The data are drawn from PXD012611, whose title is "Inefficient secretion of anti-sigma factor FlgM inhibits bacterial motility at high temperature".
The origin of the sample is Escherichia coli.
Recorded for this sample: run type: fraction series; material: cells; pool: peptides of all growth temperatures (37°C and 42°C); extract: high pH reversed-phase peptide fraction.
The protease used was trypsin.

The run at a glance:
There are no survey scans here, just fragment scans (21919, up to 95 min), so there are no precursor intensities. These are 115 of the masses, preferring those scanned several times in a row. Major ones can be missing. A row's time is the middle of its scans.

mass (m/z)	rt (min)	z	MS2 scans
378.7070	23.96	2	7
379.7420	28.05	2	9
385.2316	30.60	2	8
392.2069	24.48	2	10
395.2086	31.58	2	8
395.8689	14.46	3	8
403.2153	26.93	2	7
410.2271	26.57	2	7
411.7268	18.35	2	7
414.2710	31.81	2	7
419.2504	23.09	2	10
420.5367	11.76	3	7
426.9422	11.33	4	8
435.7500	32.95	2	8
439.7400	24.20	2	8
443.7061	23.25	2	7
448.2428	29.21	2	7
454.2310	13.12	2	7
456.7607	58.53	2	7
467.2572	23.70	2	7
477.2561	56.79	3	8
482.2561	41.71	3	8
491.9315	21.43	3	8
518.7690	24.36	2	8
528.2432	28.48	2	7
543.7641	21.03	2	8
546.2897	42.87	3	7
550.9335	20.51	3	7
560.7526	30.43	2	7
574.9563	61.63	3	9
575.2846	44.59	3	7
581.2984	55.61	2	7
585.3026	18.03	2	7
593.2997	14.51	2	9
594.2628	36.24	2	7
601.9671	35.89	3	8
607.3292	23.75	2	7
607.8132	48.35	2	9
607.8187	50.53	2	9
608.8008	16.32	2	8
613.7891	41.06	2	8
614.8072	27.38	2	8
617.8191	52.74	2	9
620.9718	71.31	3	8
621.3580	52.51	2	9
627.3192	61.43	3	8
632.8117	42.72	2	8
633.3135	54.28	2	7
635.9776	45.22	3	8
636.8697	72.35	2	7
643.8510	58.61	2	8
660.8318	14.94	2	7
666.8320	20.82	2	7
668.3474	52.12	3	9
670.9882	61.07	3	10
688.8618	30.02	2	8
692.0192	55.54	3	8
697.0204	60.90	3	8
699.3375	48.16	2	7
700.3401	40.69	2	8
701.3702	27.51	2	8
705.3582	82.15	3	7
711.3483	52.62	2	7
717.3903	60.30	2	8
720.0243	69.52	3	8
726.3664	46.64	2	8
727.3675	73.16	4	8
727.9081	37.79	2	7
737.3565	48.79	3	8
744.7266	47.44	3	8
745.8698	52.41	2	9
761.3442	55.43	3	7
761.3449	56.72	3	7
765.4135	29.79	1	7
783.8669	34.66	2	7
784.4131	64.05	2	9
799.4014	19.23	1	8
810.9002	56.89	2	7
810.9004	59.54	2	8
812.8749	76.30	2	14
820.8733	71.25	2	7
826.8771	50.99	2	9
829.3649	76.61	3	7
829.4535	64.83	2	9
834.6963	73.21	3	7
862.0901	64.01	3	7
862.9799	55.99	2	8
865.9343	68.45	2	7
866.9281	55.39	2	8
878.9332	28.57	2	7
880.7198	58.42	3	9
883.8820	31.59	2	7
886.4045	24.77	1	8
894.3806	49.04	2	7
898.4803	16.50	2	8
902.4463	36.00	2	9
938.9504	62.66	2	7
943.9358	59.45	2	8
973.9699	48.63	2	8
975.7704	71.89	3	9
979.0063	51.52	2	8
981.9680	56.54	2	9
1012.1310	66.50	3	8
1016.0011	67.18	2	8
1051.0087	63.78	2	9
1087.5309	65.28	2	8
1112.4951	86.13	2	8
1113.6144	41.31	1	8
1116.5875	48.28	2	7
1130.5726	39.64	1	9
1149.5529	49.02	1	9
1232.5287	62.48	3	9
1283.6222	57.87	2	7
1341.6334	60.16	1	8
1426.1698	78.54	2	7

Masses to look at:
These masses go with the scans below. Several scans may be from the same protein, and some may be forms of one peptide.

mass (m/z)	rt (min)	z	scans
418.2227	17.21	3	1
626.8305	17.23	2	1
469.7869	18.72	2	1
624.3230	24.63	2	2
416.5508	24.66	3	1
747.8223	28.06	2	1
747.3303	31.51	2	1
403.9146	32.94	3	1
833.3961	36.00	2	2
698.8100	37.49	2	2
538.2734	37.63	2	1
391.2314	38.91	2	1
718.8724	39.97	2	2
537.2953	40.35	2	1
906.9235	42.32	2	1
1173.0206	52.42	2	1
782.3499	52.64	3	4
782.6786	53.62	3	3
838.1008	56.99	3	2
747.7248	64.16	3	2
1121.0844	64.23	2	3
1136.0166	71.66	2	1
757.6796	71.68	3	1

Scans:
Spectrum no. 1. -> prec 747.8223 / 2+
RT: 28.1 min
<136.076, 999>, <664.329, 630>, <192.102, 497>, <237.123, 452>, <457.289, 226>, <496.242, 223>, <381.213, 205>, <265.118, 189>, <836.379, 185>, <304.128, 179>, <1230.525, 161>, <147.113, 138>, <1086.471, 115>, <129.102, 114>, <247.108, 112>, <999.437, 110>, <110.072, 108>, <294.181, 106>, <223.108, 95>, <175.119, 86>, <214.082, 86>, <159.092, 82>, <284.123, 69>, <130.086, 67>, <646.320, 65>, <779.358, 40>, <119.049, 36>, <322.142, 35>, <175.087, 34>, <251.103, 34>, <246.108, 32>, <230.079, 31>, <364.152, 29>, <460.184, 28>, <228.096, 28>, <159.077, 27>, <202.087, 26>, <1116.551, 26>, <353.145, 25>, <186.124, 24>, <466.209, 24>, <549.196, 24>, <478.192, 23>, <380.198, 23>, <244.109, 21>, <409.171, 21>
Ions assigned: 147.113: y1, 294.181: y2, 381.213: y3, 496.242: y4, 664.329: y6, 779.358: y7, 836.379: y8, 999.437: y9, 1086.471: y10, 1230.525: y12, 265.118: b2, 322.142: b3, 409.171: b4, 129.102: y1-H2O, 130.086: y1-NH3, 646.320: y6-H2O, 247.108: b2-H2O, 304.128: b3-H2O, 478.192: b5-H2O, 237.123: a2, 159.077: internal TG, 223.108: internal SY-CO, 228.096: internal TGS-H2O, 246.108: internal TGS, 251.103: internal SY, 284.123: internal DPA, 136.076: imm(Y)
Suggested sequence: YTGSSYGDPAN[Deamidated]SFK (99%)
Protein: Ferrichrome outer membrane transporter/phage receptor (fhuA, P06971)

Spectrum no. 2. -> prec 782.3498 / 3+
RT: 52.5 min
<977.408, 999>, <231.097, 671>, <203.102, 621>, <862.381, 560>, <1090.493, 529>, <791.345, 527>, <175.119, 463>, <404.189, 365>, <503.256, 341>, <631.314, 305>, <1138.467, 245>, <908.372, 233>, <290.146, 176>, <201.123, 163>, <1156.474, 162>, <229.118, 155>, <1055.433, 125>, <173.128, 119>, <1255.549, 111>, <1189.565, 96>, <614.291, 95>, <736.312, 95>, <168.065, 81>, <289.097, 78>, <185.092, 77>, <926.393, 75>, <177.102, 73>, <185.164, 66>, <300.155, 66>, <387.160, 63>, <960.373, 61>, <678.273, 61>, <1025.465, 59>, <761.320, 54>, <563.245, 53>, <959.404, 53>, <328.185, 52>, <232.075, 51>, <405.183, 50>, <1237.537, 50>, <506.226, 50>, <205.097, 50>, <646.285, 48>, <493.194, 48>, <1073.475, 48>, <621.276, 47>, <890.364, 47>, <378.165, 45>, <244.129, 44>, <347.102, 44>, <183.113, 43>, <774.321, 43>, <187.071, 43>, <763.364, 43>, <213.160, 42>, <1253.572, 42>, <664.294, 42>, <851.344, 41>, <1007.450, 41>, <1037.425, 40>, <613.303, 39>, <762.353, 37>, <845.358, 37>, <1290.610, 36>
Ions assigned: 175.119: y1, 290.146: y2, 404.189: y3, 503.256: y4, 631.314: y5, 791.345: y6, 862.381: y7, 977.408: y8, 1090.493: y9, 1189.565: y10, 1290.610: y11, 231.097: b2, 378.165: b3, 493.194: b4, 736.312: b6, 851.344: b7, 1055.433: b9, 1156.474: b10, 1255.549: b11, 387.160: y3-NH3, 613.303: y5-H2O, 614.291: y5-NH3, 774.321: y6-NH3, 845.358: y7-NH3, 959.404: y8-H2O, 960.373: y8-NH3, 1073.475: y9-NH3, 1037.425: b9-H2O, 1138.467: b10-H2O, 1237.537: b11-H2O, 203.102: a2, 173.128: internal TV-CO, 177.102: internal GF-CO, 183.113: internal TV-H2O, 185.164: internal VL-CO, 187.071: internal DA, 201.123: internal TV, 205.097: internal GF, 213.160: internal VL, 229.118: internal LD, 232.075: internal AC[Carbamidomethyl], 244.129: internal DK, 289.097: internal C[Carbamidomethyl]Q, 300.155: internal LDA, 328.185: internal VLD, 347.102: internal DAC[Carbamidomethyl], 506.226: internal FDKD
Suggested sequence: TEFDKDN[Deamidated]GFTVLDAC[Carbamidomethyl]QVNDR (98%)
Protein: Agmatinase (speB, P60652)

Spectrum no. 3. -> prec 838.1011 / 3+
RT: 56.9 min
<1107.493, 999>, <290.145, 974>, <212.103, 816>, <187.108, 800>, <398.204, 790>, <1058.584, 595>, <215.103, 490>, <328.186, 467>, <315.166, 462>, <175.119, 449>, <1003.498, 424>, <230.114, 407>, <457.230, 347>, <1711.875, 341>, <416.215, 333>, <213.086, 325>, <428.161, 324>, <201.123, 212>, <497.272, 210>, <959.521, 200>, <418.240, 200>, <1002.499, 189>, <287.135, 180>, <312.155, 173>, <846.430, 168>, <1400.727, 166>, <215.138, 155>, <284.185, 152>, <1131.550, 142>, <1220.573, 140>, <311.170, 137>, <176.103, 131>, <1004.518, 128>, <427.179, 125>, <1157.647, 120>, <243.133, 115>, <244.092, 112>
Ions assigned: 175.119: y1, 290.145: y2, 418.240: y3, 846.430: y7, 959.521: y8, 1058.584: y9, 1157.647: y10, 1400.727: y12, 1711.875: y15, 187.108: b2, 315.166: b3, 416.215: b4, 398.204: b4-H2O, 497.272: b5-H2O, 201.123: internal TV, 212.103: internal QT-H2O, 213.086: internal PD, 215.103: internal DV, 230.114: internal QT, 244.092: internal DQ, 287.135: internal TGQ, 312.155: internal PDV, 328.186: internal VLD, 427.179: internal PDVD, 457.230: internal VLDE
Suggested sequence: SVQTVTGQPDVDQVVLDEAIKN[Deamidated]R (99%)
Protein: Probable L,D-transpeptidase YbiS (ybiS, P0AAY0)

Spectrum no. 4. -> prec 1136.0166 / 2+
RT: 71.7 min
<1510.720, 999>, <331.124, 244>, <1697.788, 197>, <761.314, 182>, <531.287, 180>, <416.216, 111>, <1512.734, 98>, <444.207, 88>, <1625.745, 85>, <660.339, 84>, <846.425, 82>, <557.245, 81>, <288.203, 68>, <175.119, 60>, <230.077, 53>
Ions assigned: 175.119: y1, 288.203: y2, 531.287: y5, 660.339: y6, 846.425: y8, 1510.720: y14, 1625.745: y15, 331.124: b3, 444.207: b4, 761.314: b7, 557.245: b5-H2O, 416.216: a4, 230.077: internal N[Deamidated]N
Suggested sequence: TN[Deamidated]NLMADPEGSFFSVEGGEIR (45%); TNN[Deamidated]LMADPEGSFFSVEGGEIR (45%)
Too few site-determining ions to place the modification firmly.
Protein: Ferrichrome outer membrane transporter/phage receptor (fhuA, P06971)

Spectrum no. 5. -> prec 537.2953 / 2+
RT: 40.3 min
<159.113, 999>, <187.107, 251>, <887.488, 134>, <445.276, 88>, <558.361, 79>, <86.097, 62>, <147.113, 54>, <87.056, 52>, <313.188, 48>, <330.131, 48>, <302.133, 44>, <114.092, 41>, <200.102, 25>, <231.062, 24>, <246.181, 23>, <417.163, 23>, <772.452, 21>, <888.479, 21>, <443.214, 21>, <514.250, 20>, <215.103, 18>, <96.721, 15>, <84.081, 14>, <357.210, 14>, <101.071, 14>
Ions assigned: 147.113: y1, 246.181: y2, 445.276: y4, 558.361: y5, 772.452: y7, 887.488: y8, 187.107: b2, 302.133: b3, 417.163: b4, 357.210: y3-NH3, 159.113: a2, 200.102: internal AQ, 215.103: internal VD, 231.062: internal DD, 313.188: internal IAQ, 330.131: internal VDD, 443.214: internal DDVI, 84.081: imm(K-NH3), 86.097: imm(L/I), 101.071: imm(Q)
Suggested sequence: SVDDVIAQVK (99%)
Protein: Agmatinase (speB, P60652)

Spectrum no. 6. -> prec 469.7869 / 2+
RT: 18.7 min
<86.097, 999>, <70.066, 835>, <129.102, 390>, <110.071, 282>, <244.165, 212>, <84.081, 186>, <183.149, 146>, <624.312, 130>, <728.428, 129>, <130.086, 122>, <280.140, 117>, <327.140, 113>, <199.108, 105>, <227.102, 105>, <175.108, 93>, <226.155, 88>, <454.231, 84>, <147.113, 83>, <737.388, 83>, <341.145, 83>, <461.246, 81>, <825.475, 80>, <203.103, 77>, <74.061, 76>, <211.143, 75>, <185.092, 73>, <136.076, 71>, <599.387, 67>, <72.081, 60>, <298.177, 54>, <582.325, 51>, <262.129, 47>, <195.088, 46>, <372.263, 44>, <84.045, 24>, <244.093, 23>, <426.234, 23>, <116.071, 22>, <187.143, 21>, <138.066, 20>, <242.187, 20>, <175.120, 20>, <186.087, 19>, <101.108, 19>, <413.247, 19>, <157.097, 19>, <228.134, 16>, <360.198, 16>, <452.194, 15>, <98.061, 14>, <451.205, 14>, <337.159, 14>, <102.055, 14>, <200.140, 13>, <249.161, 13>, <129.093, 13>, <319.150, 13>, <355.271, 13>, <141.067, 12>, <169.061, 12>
Ions assigned: 147.113: y1, 244.165: y2, 372.263: y3, 599.387: y5, 728.428: y6, 825.475: y7, 413.247: y7++, 211.143: b2, 454.231: b4, 129.102: y1-H2O, 130.086: y1-NH3, 226.155: y2-H2O, 183.149: a2, 426.234: a4, 199.108: internal PE-CO, 200.140: internal NL-CO, 227.102: internal PE, 228.134: internal NL, 242.187: internal LK, 244.093: internal EN, 341.145: internal PEN, 582.325: internal PENLK, 70.066: imm(P), 84.045: imm(E-H2O), 84.081: imm(K-NH3), 86.097: imm(L/I), 101.108: imm(K), 102.055: imm(E)
Suggested sequence: LPENLKPK (99%)
Protein: Glucokinase (glk, P0A6V9)

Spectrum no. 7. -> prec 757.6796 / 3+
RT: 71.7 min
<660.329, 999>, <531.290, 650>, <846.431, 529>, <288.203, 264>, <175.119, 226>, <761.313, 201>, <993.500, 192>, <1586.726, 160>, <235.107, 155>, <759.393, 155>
Ions assigned: 175.119: y1, 288.203: y2, 531.290: y5, 660.329: y6, 759.393: y7, 846.431: y8, 993.500: y9, 761.313: b7, 235.107: internal SF
Suggested sequence: TN[Deamidated]NLMADPEGSFFSVEGGEIR (50%); TNN[Deamidated]LMADPEGSFFSVEGGEIR (40%)
Protein: Ferrichrome outer membrane transporter/phage receptor (fhuA, P06971)

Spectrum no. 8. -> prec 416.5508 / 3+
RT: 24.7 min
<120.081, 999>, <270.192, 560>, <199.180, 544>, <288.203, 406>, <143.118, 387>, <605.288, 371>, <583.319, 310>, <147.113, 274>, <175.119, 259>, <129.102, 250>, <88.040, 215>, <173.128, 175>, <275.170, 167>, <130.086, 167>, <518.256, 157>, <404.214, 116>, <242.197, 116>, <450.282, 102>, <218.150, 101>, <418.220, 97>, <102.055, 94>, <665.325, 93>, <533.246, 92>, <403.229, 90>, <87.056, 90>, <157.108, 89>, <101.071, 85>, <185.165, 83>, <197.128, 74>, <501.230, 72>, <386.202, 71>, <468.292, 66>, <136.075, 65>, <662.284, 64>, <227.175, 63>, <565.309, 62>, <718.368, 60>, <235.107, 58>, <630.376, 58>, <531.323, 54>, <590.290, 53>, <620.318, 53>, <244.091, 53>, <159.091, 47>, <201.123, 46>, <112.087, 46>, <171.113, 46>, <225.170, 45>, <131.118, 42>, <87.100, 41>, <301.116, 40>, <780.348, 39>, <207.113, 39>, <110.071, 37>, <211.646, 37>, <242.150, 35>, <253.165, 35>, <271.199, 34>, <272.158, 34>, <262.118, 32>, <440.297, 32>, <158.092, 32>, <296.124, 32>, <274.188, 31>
Ions assigned: 147.113: y1, 218.150: y2, 275.170: y3, 404.214: y4, 518.256: y5, 665.325: y6, 780.348: y7, 270.192: b2, 468.292: b4, 583.319: b5, 129.102: y1-H2O, 130.086: y1-NH3, 201.123: y2-NH3, 386.202: y4-H2O, 501.230: y5-NH3, 253.165: b2-NH3, 175.119: b3-H2O++, 450.282: b4-H2O, 565.309: b5-H2O, 242.197: a2, 440.297: a4, 244.091: internal NE, 262.118: internal FN, 301.116: internal NEG, 87.056: imm(N), 88.040: imm(D), 102.055: imm(E), 112.087: imm(R-NH3), 120.081: imm(F)
Suggested sequence: RLPTDFNEGAK (99%)
Protein: Ferrichrome outer membrane transporter/phage receptor (fhuA, P06971)

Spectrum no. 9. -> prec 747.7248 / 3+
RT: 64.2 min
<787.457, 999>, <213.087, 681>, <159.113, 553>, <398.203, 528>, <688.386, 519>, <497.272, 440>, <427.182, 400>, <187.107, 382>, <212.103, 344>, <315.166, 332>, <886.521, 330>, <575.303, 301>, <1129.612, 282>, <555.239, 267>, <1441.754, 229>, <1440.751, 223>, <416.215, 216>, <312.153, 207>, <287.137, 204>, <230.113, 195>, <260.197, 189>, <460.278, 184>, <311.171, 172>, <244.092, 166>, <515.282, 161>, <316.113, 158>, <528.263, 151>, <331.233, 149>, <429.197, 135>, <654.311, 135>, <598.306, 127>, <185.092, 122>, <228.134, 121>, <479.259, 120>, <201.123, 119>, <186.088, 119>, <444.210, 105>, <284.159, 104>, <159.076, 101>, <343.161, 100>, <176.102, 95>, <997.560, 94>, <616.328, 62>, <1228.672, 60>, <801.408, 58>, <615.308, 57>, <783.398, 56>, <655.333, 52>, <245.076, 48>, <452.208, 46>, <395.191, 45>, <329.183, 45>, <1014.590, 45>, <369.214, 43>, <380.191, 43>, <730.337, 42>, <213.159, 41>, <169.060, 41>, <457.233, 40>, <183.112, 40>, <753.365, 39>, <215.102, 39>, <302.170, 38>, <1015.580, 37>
Compared with scan 3, this peptide measures about 271.13 Da lighter. Shared peaks include that scan's b2, b3 and b4. Moved by the same mass: that scan's y7 to 575.303 (y5 here), y8 to 688.386 (y6 here), y9 to 787.457 (y7 here), y10 to 886.521 (y8 here), y12 to 1129.612 (y10 here).
Ions assigned: 260.197: y2, 331.233: y3, 460.278: y4, 575.303: y5, 688.386: y6, 787.457: y7, 886.521: y8, 1014.590: y9, 1129.612: y10, 1228.672: y11, 1440.751: y13, 187.107: b2, 315.166: b3, 416.215: b4, 515.282: b5, 616.328: b6, 801.408: b8, 997.560: y9-NH3, 398.203: b4-H2O, 497.272: b5-H2O, 655.333: b7-H2O, 783.398: b8-H2O, 159.113: a2, 159.076: internal TG, 183.112: internal TV-H2O, 185.092: internal PD-CO, 186.088: internal GQ, 201.123: internal TV, 212.103: internal QT-H2O, 213.087: internal PD, 213.159: internal VL, 215.102: internal DV, 228.134: internal VQ, 230.113: internal QT, 244.092: internal DQ, 245.076: internal DE, 284.159: internal TVT-H2O, 287.137: internal TGQ, 302.170: internal TVT, 311.171: internal VQT-H2O, 312.153: internal PDV, 316.113: internal DEA, 329.183: internal VQT, 343.161: internal VDQ, 427.182: internal PDVD, 429.197: internal LDEA, 555.239: internal PDVDQ, 654.311: internal PDVDQV, 1441.754: y13 isotope
Suggested sequence: SVQTVTGQPDVDQVVLDEAIK (99%)
Protein: Probable L,D-transpeptidase YbiS (ybiS, P0AAY0)

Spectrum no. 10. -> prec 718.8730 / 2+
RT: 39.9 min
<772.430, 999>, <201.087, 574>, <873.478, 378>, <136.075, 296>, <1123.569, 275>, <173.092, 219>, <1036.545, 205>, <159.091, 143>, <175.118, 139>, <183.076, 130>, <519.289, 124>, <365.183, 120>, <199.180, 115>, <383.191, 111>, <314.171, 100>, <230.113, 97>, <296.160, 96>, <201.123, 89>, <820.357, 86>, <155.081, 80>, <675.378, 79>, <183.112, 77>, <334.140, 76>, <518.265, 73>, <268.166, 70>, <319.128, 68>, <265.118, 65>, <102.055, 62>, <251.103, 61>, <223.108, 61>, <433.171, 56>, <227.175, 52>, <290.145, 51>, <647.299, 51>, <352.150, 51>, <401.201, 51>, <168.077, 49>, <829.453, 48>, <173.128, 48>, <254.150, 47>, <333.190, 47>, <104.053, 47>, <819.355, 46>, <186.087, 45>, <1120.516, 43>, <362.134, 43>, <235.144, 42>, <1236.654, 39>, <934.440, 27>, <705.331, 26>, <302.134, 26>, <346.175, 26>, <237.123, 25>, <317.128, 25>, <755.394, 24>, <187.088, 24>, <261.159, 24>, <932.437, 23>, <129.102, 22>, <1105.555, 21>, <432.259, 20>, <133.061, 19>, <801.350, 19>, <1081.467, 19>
Ions assigned: 175.118: y1, 333.190: y3, 432.259: y4, 519.289: y5, 675.378: y7, 772.430: y8, 873.478: y9, 1036.545: y10, 1123.569: y11, 1236.654: y12, 201.087: b2, 314.171: b3, 401.201: b4, 755.394: y8-NH3, 1105.555: y11-H2O, 183.076: b2-H2O, 296.160: b3-H2O, 383.191: b4-H2O, 647.299: b6-H2O, 102.055: a1, 173.092: a2, 155.081: internal PG, 173.128: internal LS-CO, 183.112: internal LS-H2O, 201.123: internal LS, 223.108: internal SY-CO, 237.123: internal YT-CO, 251.103: internal SY, 254.150: internal PGV, 265.118: internal YT, 334.140: internal SYT-H2O, 352.150: internal SYT, 136.075: imm(Y)
Suggested sequence: EALSYTPGVSVGTR (99%)
Protein: Ferrichrome outer membrane transporter/phage receptor (fhuA, P06971)

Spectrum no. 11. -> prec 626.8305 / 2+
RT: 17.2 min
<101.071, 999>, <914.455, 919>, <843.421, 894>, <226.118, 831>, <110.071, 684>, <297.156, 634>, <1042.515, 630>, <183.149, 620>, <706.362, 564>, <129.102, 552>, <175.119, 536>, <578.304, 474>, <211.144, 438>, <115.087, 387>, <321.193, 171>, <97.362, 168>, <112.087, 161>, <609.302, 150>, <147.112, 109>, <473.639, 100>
Ions assigned: 175.119: y1, 578.304: y4, 706.362: y5, 843.421: y6, 914.455: y7, 1042.515: y8, 211.144: b2, 321.193: b3-H2O, 183.149: a2, 226.118: internal PQ, 297.156: internal PQA, 101.071: imm(Q), 110.071: imm(H), 112.087: imm(R-NH3)
Suggested sequence: LPQAHQQQFR (99%)
Protein: Uncharacterized protein YjcZ (yjcZ, P39267)

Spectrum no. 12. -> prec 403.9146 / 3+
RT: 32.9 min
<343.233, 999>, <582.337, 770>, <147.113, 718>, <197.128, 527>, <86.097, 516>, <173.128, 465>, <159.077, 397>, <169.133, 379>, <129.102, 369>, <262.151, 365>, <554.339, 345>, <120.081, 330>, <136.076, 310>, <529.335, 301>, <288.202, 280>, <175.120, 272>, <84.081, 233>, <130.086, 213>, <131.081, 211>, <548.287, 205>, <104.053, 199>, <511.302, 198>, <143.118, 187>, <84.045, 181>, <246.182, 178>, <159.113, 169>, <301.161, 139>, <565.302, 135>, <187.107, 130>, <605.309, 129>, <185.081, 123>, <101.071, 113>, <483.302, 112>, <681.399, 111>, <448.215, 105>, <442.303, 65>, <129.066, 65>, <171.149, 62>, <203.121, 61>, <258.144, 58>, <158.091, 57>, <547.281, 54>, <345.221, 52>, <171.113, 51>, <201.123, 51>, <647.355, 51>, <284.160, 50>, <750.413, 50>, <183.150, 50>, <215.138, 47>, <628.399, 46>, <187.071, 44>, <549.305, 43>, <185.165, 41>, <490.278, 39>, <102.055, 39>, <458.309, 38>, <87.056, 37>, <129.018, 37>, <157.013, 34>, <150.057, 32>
Ions assigned: 147.113: y1, 246.182: y2, 343.233: y3, 442.303: y4, 529.335: y5, 628.399: y6, 301.161: b3, 511.302: b5, 582.337: b6, 681.399: b7, 129.102: y1-H2O, 130.086: y1-NH3, 565.302: b6-NH3, 483.302: a5, 554.339: a6, 258.144: internal AVS, 284.160: internal SVP, 84.081: imm(K-NH3), 86.097: imm(L/I)
Suggested sequence: SGRPLAVSVPVK (99%)
Protein: Peptidoglycan D,D-transpeptidase FtsI (ftsI, P0AD69)

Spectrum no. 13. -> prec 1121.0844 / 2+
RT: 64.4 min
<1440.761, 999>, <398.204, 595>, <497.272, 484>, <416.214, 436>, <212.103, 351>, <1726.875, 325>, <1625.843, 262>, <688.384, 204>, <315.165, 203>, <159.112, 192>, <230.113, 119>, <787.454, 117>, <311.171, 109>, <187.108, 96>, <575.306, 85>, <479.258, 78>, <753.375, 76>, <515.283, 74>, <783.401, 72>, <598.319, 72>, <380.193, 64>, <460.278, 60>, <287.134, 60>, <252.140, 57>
The same neutral mass as scan 9, at another charge and at about the same time. Shared peaks include that scan's b3, b4, b5, y4, y5, y6, y7 and y13.
Ions assigned: 460.278: y4, 575.306: y5, 688.384: y6, 787.454: y7, 1440.761: y13, 1625.843: y15, 1726.875: y16, 187.108: b2, 315.165: b3, 416.214: b4, 515.283: b5, 398.204: b4-H2O, 497.272: b5-H2O, 598.319: b6-H2O, 783.401: b8-H2O, 159.112: a2, 212.103: internal QT-H2O, 230.113: internal QT, 287.134: internal TGQ
Suggested sequence: SVQTVTGQPDVDQVVLDEAIK (99%)
Protein: Probable L,D-transpeptidase YbiS (ybiS, P0AAY0)

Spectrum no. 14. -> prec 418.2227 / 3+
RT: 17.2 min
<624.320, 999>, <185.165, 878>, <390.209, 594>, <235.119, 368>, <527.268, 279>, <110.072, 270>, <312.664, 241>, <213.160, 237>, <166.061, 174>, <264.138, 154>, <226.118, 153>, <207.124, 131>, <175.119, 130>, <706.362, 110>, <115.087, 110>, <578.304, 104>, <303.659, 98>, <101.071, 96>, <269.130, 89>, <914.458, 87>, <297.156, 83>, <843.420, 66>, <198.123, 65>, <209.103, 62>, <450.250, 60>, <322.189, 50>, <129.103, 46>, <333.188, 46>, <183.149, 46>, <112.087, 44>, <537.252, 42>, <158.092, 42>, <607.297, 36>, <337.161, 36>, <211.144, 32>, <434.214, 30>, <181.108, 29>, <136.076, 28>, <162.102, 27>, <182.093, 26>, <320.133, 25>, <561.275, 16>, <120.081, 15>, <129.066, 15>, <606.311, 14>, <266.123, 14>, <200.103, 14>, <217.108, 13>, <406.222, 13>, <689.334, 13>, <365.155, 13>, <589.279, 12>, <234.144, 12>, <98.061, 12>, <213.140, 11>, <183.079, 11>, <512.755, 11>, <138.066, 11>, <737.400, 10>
The same neutral mass as scan 11, at another charge and at about the same time. Recurring here: scan 11's b2, y1, y4, y5, y6 and y7.
Ions assigned: 175.119: y1, 322.189: y2, 450.250: y3, 578.304: y4, 706.362: y5, 843.420: y6, 914.458: y7, 211.144: b2, 158.092: y1-NH3, 561.275: y4-NH3, 689.334: y5-NH3, 183.149: a2, 101.071: imm(Q), 110.072: imm(H), 112.087: imm(R-NH3), 120.081: imm(F)
Suggested sequence: LPQAHQQQFR (99%)
Protein: Uncharacterized protein YjcZ (yjcZ, P39267)

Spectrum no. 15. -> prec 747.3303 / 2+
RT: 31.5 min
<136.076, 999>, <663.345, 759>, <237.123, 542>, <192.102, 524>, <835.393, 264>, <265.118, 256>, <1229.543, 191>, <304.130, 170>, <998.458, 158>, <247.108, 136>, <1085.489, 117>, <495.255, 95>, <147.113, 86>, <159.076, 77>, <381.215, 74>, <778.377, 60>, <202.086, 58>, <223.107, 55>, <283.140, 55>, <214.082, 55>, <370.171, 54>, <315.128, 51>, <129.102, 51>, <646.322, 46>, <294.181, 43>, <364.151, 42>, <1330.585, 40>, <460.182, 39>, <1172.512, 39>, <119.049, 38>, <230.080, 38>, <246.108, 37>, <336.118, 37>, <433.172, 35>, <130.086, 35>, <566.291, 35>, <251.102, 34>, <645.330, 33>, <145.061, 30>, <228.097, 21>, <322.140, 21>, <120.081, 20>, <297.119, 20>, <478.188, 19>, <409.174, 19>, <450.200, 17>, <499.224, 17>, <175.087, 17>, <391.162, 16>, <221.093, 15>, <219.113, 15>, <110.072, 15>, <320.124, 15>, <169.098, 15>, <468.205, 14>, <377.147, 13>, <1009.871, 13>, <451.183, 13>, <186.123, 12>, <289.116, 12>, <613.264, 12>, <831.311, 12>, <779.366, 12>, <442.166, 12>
Compared with scan 1, the neutral mass is about 0.98 Da lighter. The peaks in common include that scan's b2, b3, b4, y1, y2 and y3. Shifted by that mass: scan 1's y4 to 495.255, y6 to 663.345, y7 to 778.377, y8 to 835.393, y9 to 998.458.
Ions assigned: 147.113: y1, 294.181: y2, 381.215: y3, 495.255: y4, 566.291: y5, 663.345: y6, 778.377: y7, 835.393: y8, 998.458: y9, 1085.489: y10, 1172.512: y11, 1229.543: y12, 1330.585: y13, 265.118: b2, 322.140: b3, 409.174: b4, 831.311: b8, 129.102: y1-H2O, 130.086: y1-NH3, 645.330: y6-H2O, 646.322: y6-NH3, 247.108: b2-H2O, 304.130: b3-H2O, 391.162: b4-H2O, 478.188: b5-H2O, 237.123: a2, 145.061: internal GS, 159.076: internal TG, 169.098: internal PA, 221.093: internal YG, 223.107: internal SY-CO, 228.097: internal TGS-H2O, 246.108: internal TGS, 251.102: internal SY, 283.140: internal PAN, 336.118: internal YGD, 370.171: internal PANS, 433.172: internal YGDP, 120.081: imm(F), 136.076: imm(Y)
Suggested sequence: YTGSSYGDPANSFK (99%)
Protein: Ferrichrome outer membrane transporter/phage receptor (fhuA, P06971)

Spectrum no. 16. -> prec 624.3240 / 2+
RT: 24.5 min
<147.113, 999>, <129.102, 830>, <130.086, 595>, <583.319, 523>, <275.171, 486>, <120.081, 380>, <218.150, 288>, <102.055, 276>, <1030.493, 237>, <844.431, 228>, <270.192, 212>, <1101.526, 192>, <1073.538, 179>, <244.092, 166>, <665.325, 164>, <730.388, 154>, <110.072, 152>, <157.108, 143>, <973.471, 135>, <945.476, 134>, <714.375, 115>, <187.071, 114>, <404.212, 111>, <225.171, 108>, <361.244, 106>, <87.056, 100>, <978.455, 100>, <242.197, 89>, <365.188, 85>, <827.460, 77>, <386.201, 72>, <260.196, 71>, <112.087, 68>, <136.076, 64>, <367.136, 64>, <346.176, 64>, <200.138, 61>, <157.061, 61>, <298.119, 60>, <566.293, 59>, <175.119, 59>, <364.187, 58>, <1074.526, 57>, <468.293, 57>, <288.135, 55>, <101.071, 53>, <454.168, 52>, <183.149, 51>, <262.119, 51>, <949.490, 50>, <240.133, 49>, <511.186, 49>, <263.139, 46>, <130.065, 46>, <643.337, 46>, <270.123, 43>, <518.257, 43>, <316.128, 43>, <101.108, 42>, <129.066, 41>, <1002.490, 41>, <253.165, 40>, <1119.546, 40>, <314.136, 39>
The same neutral mass as scan 8, in a different charge state and at about the same time. Recurring here: that scan's b4, b5, y1, y2, y3, y4, y5 and y6.
Ions assigned: 147.113: y1, 218.150: y2, 275.171: y3, 404.212: y4, 518.257: y5, 665.325: y6, 978.455: y9, 270.192: b2, 468.293: b4, 583.319: b5, 730.388: b6, 844.431: b7, 973.471: b8, 1030.493: b9, 1101.526: b10, 129.102: y1-H2O, 130.086: y1-NH3, 200.138: y2-H2O, 386.201: y4-H2O, 253.165: b2-NH3, 566.293: b5-NH3, 242.197: a2, 945.476: a8, 1073.538: a10, 101.071: internal GA-CO, 129.066: internal GA, 187.071: internal EG, 244.092: internal NE, 262.119: internal FN, 314.136: internal PTD, 87.056: imm(N), 101.108: imm(K), 102.055: imm(E), 112.087: imm(R-NH3), 120.081: imm(F)
Suggested sequence: RLPTDFNEGAK (99%)
Protein: Ferrichrome outer membrane transporter/phage receptor (fhuA, P06971)

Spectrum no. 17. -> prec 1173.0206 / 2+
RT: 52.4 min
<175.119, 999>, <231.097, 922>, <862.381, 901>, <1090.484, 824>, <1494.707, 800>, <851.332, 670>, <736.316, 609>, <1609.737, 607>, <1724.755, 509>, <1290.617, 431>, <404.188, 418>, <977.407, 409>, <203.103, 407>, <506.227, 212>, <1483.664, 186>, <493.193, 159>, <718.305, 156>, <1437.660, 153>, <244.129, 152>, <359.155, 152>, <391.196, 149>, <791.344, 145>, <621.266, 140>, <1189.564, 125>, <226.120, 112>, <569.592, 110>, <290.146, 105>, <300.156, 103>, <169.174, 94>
Same neutral mass as scan 2, at another charge and at about the same time. Shared peaks include that scan's y2, y3, y6, y7, y8, y9, y10 and y11.
Ions assigned: 175.119: y1, 290.146: y2, 404.188: y3, 791.344: y6, 862.381: y7, 977.407: y8, 1090.484: y9, 1189.564: y10, 1290.617: y11, 1437.660: y12, 1494.707: y13, 1609.737: y14, 1724.755: y15, 231.097: b2, 493.193: b4, 736.316: b6, 851.332: b7, 1483.664: b13, 718.305: b6-H2O, 203.103: a2, 244.129: internal DK, 300.156: internal LDA, 359.155: internal DKD, 391.196: internal FDK, 506.227: internal FDKD
Suggested sequence: TEFDKDN[Deamidated]GFTVLDAC[Carbamidomethyl]QVNDR (99%)
Protein: Agmatinase (speB, P60652)

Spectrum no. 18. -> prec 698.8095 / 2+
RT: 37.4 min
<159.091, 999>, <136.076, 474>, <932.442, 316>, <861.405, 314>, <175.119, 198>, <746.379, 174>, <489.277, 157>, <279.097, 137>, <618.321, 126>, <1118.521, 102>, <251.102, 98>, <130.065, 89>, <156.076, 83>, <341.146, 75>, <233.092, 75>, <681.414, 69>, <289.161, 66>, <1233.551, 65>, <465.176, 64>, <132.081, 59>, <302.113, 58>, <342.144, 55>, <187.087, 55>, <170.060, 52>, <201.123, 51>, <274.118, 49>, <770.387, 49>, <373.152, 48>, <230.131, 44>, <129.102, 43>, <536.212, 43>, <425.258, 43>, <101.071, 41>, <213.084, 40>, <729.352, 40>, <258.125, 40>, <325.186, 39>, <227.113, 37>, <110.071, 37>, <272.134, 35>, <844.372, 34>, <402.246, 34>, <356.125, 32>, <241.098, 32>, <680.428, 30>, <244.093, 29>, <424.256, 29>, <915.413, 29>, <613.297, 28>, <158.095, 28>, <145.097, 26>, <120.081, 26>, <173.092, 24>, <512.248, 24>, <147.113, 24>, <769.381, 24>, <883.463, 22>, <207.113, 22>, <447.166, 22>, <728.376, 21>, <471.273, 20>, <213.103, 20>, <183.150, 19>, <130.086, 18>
Ions assigned: 175.119: y1, 289.161: y2, 402.246: y3, 489.277: y4, 618.321: y5, 746.379: y6, 861.405: y7, 932.442: y8, 1118.521: y9, 1233.551: y10, 279.097: b2, 465.176: b3, 536.212: b4, 158.095: y1-NH3, 272.134: y2-NH3, 729.352: y6-NH3, 844.372: y7-NH3, 915.413: y8-NH3, 447.166: b3-H2O, 251.102: a2, 201.123: internal SL, 244.093: internal DQ, 258.125: internal WA, 274.118: internal DW-CO, 302.113: internal DW, 373.152: internal DWA, 101.071: imm(Q), 136.076: imm(Y), 159.091: imm(W)
Suggested sequence: YDWADQESLNR (99%)
Protein: Ferrichrome outer membrane transporter/phage receptor (fhuA, P06971)

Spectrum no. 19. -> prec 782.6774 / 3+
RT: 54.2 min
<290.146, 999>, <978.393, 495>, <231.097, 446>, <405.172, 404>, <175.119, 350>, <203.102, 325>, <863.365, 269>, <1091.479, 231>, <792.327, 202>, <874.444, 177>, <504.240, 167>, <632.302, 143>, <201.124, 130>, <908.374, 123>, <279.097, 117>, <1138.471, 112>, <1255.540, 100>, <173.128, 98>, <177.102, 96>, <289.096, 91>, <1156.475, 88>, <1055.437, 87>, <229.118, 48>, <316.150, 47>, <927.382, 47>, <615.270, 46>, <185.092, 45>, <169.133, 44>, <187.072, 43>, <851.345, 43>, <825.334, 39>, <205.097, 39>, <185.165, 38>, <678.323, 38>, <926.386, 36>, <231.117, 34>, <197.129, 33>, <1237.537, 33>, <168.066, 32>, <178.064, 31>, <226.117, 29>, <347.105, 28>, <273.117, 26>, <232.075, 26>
Against scan 2, the neutral mass is about 0.98 Da heavier. The peaks in common include that scan's b2, b7, b9, b10, b11, y1 and y2. Shifted by that mass: scan 2's y3 to 405.172, y4 to 504.240, y5 to 632.302, y6 to 792.327, y7 to 863.365.
Ions assigned: 175.119: y1, 290.146: y2, 405.172: y3, 504.240: y4, 632.302: y5, 792.327: y6, 863.365: y7, 978.393: y8, 1091.479: y9, 231.097: b2, 851.345: b7, 1055.437: b9, 1156.475: b10, 1255.540: b11, 273.117: y2-NH3, 615.270: y5-NH3, 1138.471: b10-H2O, 1237.537: b11-H2O, 203.102: a2, 173.128: internal TV-CO, 177.102: internal GF-CO, 187.072: internal DA, 201.124: internal TV, 205.097: internal GF, 229.118: internal LD, 232.075: internal AC[Carbamidomethyl], 289.096: internal C[Carbamidomethyl]Q
Suggested sequence: TEFDKDN[Deamidated]GFTVLDAC[Carbamidomethyl]QVN[Deamidated]DR (90%)
Protein: Agmatinase (speB, P60652)

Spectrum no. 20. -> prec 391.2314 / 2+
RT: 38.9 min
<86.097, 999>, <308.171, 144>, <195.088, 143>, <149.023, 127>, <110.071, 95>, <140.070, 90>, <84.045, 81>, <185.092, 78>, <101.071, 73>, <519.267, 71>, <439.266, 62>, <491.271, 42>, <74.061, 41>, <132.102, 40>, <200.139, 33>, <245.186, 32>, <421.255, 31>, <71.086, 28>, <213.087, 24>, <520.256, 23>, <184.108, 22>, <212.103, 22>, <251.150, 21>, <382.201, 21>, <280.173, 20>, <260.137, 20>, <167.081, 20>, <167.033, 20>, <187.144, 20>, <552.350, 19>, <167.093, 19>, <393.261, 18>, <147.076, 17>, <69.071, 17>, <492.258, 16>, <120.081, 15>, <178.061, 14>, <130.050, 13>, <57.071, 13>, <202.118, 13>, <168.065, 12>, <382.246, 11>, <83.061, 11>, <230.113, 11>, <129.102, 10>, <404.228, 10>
Ions assigned: 132.102: y1, 245.186: y2, 382.246: y3, 439.266: y4, 552.350: y5, 230.113: b2, 421.255: y4-H2O, 212.103: b2-H2O, 213.087: b2-NH3, 519.267: b5-H2O, 520.256: b5-NH3, 260.137: b5-H2O++, 101.071: a1, 202.118: a2, 167.093: internal GH-CO, 195.088: internal GH, 251.150: internal HI, 308.171: internal LGH, 74.061: imm(T), 84.045: imm(Q-NH3), 86.097: imm(L/I), 110.071: imm(H)
Suggested sequence: QTLGHIL (99%)
Protein: Glucokinase (glk, P0A6V9)

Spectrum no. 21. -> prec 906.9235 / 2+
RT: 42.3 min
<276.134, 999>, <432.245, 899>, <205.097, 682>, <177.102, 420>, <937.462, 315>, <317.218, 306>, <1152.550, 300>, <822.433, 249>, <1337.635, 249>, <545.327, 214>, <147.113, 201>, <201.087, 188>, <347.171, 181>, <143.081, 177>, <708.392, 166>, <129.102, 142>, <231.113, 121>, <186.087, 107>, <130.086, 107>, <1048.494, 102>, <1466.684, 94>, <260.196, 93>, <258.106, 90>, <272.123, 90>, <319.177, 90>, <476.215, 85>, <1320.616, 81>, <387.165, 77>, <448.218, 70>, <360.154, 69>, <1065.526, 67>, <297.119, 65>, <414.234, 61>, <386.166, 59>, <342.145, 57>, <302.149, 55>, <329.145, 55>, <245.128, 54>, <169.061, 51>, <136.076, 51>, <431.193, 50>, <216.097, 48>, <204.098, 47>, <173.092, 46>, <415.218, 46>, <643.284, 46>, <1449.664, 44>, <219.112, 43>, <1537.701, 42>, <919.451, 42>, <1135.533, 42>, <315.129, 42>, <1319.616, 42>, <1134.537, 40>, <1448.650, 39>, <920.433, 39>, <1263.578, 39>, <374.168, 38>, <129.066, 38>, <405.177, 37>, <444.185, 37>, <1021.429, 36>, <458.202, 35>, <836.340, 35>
Ions assigned: 147.113: y1, 260.196: y2, 317.218: y3, 432.245: y4, 545.327: y5, 708.392: y6, 822.433: y7, 937.462: y8, 1065.526: y9, 1152.550: y10, 1337.635: y12, 1466.684: y13, 1537.701: y14, 205.097: b2, 276.134: b3, 347.171: b4, 476.215: b5, 129.102: y1-H2O, 130.086: y1-NH3, 414.234: y4-H2O, 415.218: y4-NH3, 920.433: y8-NH3, 1048.494: y9-NH3, 1134.537: y10-H2O, 1135.533: y10-NH3, 1263.578: y11-NH3, 1319.616: y12-H2O, 1320.616: y12-NH3, 458.202: b5-H2O, 643.284: b7-H2O, 177.102: a2, 319.177: a4, 448.218: a5, 143.081: internal AA, 173.092: internal AE-CO, 186.087: internal GQ, 201.087: internal AE, 216.097: internal QS, 219.112: internal FA, 258.106: internal AEG, 272.123: internal AAE, 297.119: internal EGQ-H2O, 315.129: internal EGQ, 329.145: internal AAEG, 386.166: internal AEGQ, 136.076: imm(Y)
Suggested sequence: GFAAEGQSQN[Deamidated]NYLN[Deamidated]GLK (95%)
Protein: Ferrichrome outer membrane transporter/phage receptor (fhuA, P06971)

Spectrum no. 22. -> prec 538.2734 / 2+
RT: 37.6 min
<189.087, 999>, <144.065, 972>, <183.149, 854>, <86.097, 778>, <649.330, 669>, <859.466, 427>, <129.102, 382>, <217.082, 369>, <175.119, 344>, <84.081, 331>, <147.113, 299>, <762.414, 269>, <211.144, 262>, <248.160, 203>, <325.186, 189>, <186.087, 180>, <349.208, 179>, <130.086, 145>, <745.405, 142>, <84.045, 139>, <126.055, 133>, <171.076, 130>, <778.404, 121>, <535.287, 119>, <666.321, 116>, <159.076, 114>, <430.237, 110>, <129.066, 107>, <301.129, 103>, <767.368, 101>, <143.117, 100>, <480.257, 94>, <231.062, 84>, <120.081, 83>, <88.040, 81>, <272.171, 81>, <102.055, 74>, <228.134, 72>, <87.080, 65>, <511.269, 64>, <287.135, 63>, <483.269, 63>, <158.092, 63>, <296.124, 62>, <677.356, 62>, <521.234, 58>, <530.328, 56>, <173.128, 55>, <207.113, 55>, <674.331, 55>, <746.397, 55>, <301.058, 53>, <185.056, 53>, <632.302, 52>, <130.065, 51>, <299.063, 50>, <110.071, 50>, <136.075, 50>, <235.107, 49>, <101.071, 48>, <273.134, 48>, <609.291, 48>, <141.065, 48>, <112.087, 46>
Ions assigned: 147.113: y1, 248.160: y2, 349.208: y3, 535.287: y4, 649.330: y5, 762.414: y6, 859.466: y7, 430.237: y7++, 217.082: b2, 129.102: y1-H2O, 130.086: y1-NH3, 632.302: y5-NH3, 296.124: b3-H2O, 88.040: a1, 189.087: a2, 183.149: internal PI-CO, 211.144: internal PI, 228.134: internal IN, 273.134: internal NW-CO, 301.129: internal NW, 325.186: internal PIN, 511.269: internal PINW, 84.081: imm(K-NH3), 86.097: imm(L/I)
Suggested sequence: DTPINWTTK (99%)
Protein: Probable L,D-transpeptidase YbiS (ybiS, P0AAY0)

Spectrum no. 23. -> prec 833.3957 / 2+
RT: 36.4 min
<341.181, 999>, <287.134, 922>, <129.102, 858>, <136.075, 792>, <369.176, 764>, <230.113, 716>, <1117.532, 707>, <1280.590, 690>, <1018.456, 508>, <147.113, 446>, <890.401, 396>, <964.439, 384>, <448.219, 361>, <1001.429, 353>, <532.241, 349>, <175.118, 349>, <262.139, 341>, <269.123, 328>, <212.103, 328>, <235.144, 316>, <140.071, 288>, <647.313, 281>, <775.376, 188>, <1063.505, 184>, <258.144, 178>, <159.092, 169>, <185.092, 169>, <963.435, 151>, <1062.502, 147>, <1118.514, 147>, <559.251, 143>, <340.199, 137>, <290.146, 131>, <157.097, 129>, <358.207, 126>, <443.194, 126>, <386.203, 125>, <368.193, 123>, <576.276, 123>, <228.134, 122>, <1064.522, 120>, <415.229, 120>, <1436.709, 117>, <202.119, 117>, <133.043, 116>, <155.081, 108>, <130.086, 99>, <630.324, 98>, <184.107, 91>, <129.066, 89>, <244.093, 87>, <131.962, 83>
Ions assigned: 147.113: y1, 262.139: y2, 448.219: y3, 576.276: y4, 647.313: y5, 775.376: y6, 890.401: y7, 1018.456: y8, 1117.532: y9, 1280.590: y10, 230.113: b2, 287.134: b3, 386.203: b4, 129.102: y1-H2O, 130.086: y1-NH3, 559.251: y4-NH3, 1001.429: y8-NH3, 212.103: b2-H2O, 269.123: b3-H2O, 368.193: b4-H2O, 369.176: b4-NH3, 532.241: b5-NH3, 630.324: b6-H2O, 202.119: a2, 358.207: a4, 157.097: internal GV, 228.134: internal VQ, 244.093: internal QD, 258.144: internal TGV, 136.075: imm(Y), 159.092: imm(W)
Suggested sequence: QTGVYVQDQAQWDK (99%)
Protein: Ferrichrome outer membrane transporter/phage receptor (fhuA, P06971)

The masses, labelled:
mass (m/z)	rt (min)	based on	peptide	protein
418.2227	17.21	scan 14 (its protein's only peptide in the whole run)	LPQAHQQQFR	yjcZ (rests on one peptide)
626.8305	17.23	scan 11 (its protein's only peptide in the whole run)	LPQAHQQQFR	yjcZ (rests on one peptide)
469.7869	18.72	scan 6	LPENLKPK	glk
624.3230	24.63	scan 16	RLPTDFNEGAK	fhuA
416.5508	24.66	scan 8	RLPTDFNEGAK	fhuA
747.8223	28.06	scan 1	YTGSSYGDPAN[Deamidated]SFK	fhuA
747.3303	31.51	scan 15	YTGSSYGDPANSFK	fhuA
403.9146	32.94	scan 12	SGRPLAVSVPVK	ftsI
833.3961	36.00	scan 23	QTGVYVQDQAQWDK	fhuA
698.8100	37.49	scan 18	YDWADQESLNR	fhuA
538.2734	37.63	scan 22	DTPINWTTK	ybiS
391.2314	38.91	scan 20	QTLGHIL	glk
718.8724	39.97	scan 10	EALSYTPGVSVGTR	fhuA
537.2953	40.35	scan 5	SVDDVIAQVK	speB
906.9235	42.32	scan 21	GFAAEGQSQN[Deamidated]NYLN[Deamidated]GLK	fhuA
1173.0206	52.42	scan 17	TEFDKDN[Deamidated]GFTVLDAC[Carbamidomethyl]QVNDR	speB
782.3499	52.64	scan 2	TEFDKDN[Deamidated]GFTVLDAC[Carbamidomethyl]QVNDR	speB
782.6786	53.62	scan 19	TEFDKDN[Deamidated]GFTVLDAC[Carbamidomethyl]QVN[Deamidated]DR	speB
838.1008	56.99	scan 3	SVQTVTGQPDVDQVVLDEAIKN[Deamidated]R	ybiS
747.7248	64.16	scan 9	SVQTVTGQPDVDQVVLDEAIK	ybiS
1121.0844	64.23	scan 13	SVQTVTGQPDVDQVVLDEAIK	ybiS
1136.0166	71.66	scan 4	TN[Deamidated]NLMADPEGSFFSVEGGEIR (site uncertain)	fhuA
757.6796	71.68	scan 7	TN[Deamidated]NLMADPEGSFFSVEGGEIR (uncertain)	fhuA

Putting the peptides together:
- Scans 1, 4, 7, 8, 10, 15, 16, 18, 21 and 23: 7 peptides of Ferrichrome outer membrane transporter/phage receptor (fhuA, P06971). These scans cover residues 101-114, 127-143, 294-304, 464-477, 486-496, 579-599 and 671-684 of its 747 residues.
- Scans 2, 5, 17 and 19: 2 peptides of Agmatinase (speB, P60652). These scans cover residues 188-217 of its 306 residues.
- Scans 3, 9, 13 and 22: 3 peptides of Probable L,D-transpeptidase YbiS (ybiS, P0AAY0). These scans cover residues 133-141 and 276-298 of its 306 residues.
- Scans 6 and 20: 2 peptides of Glucokinase (glk, P0A6V9). These scans cover residues 209-216 and 315-321 of its 321 residues.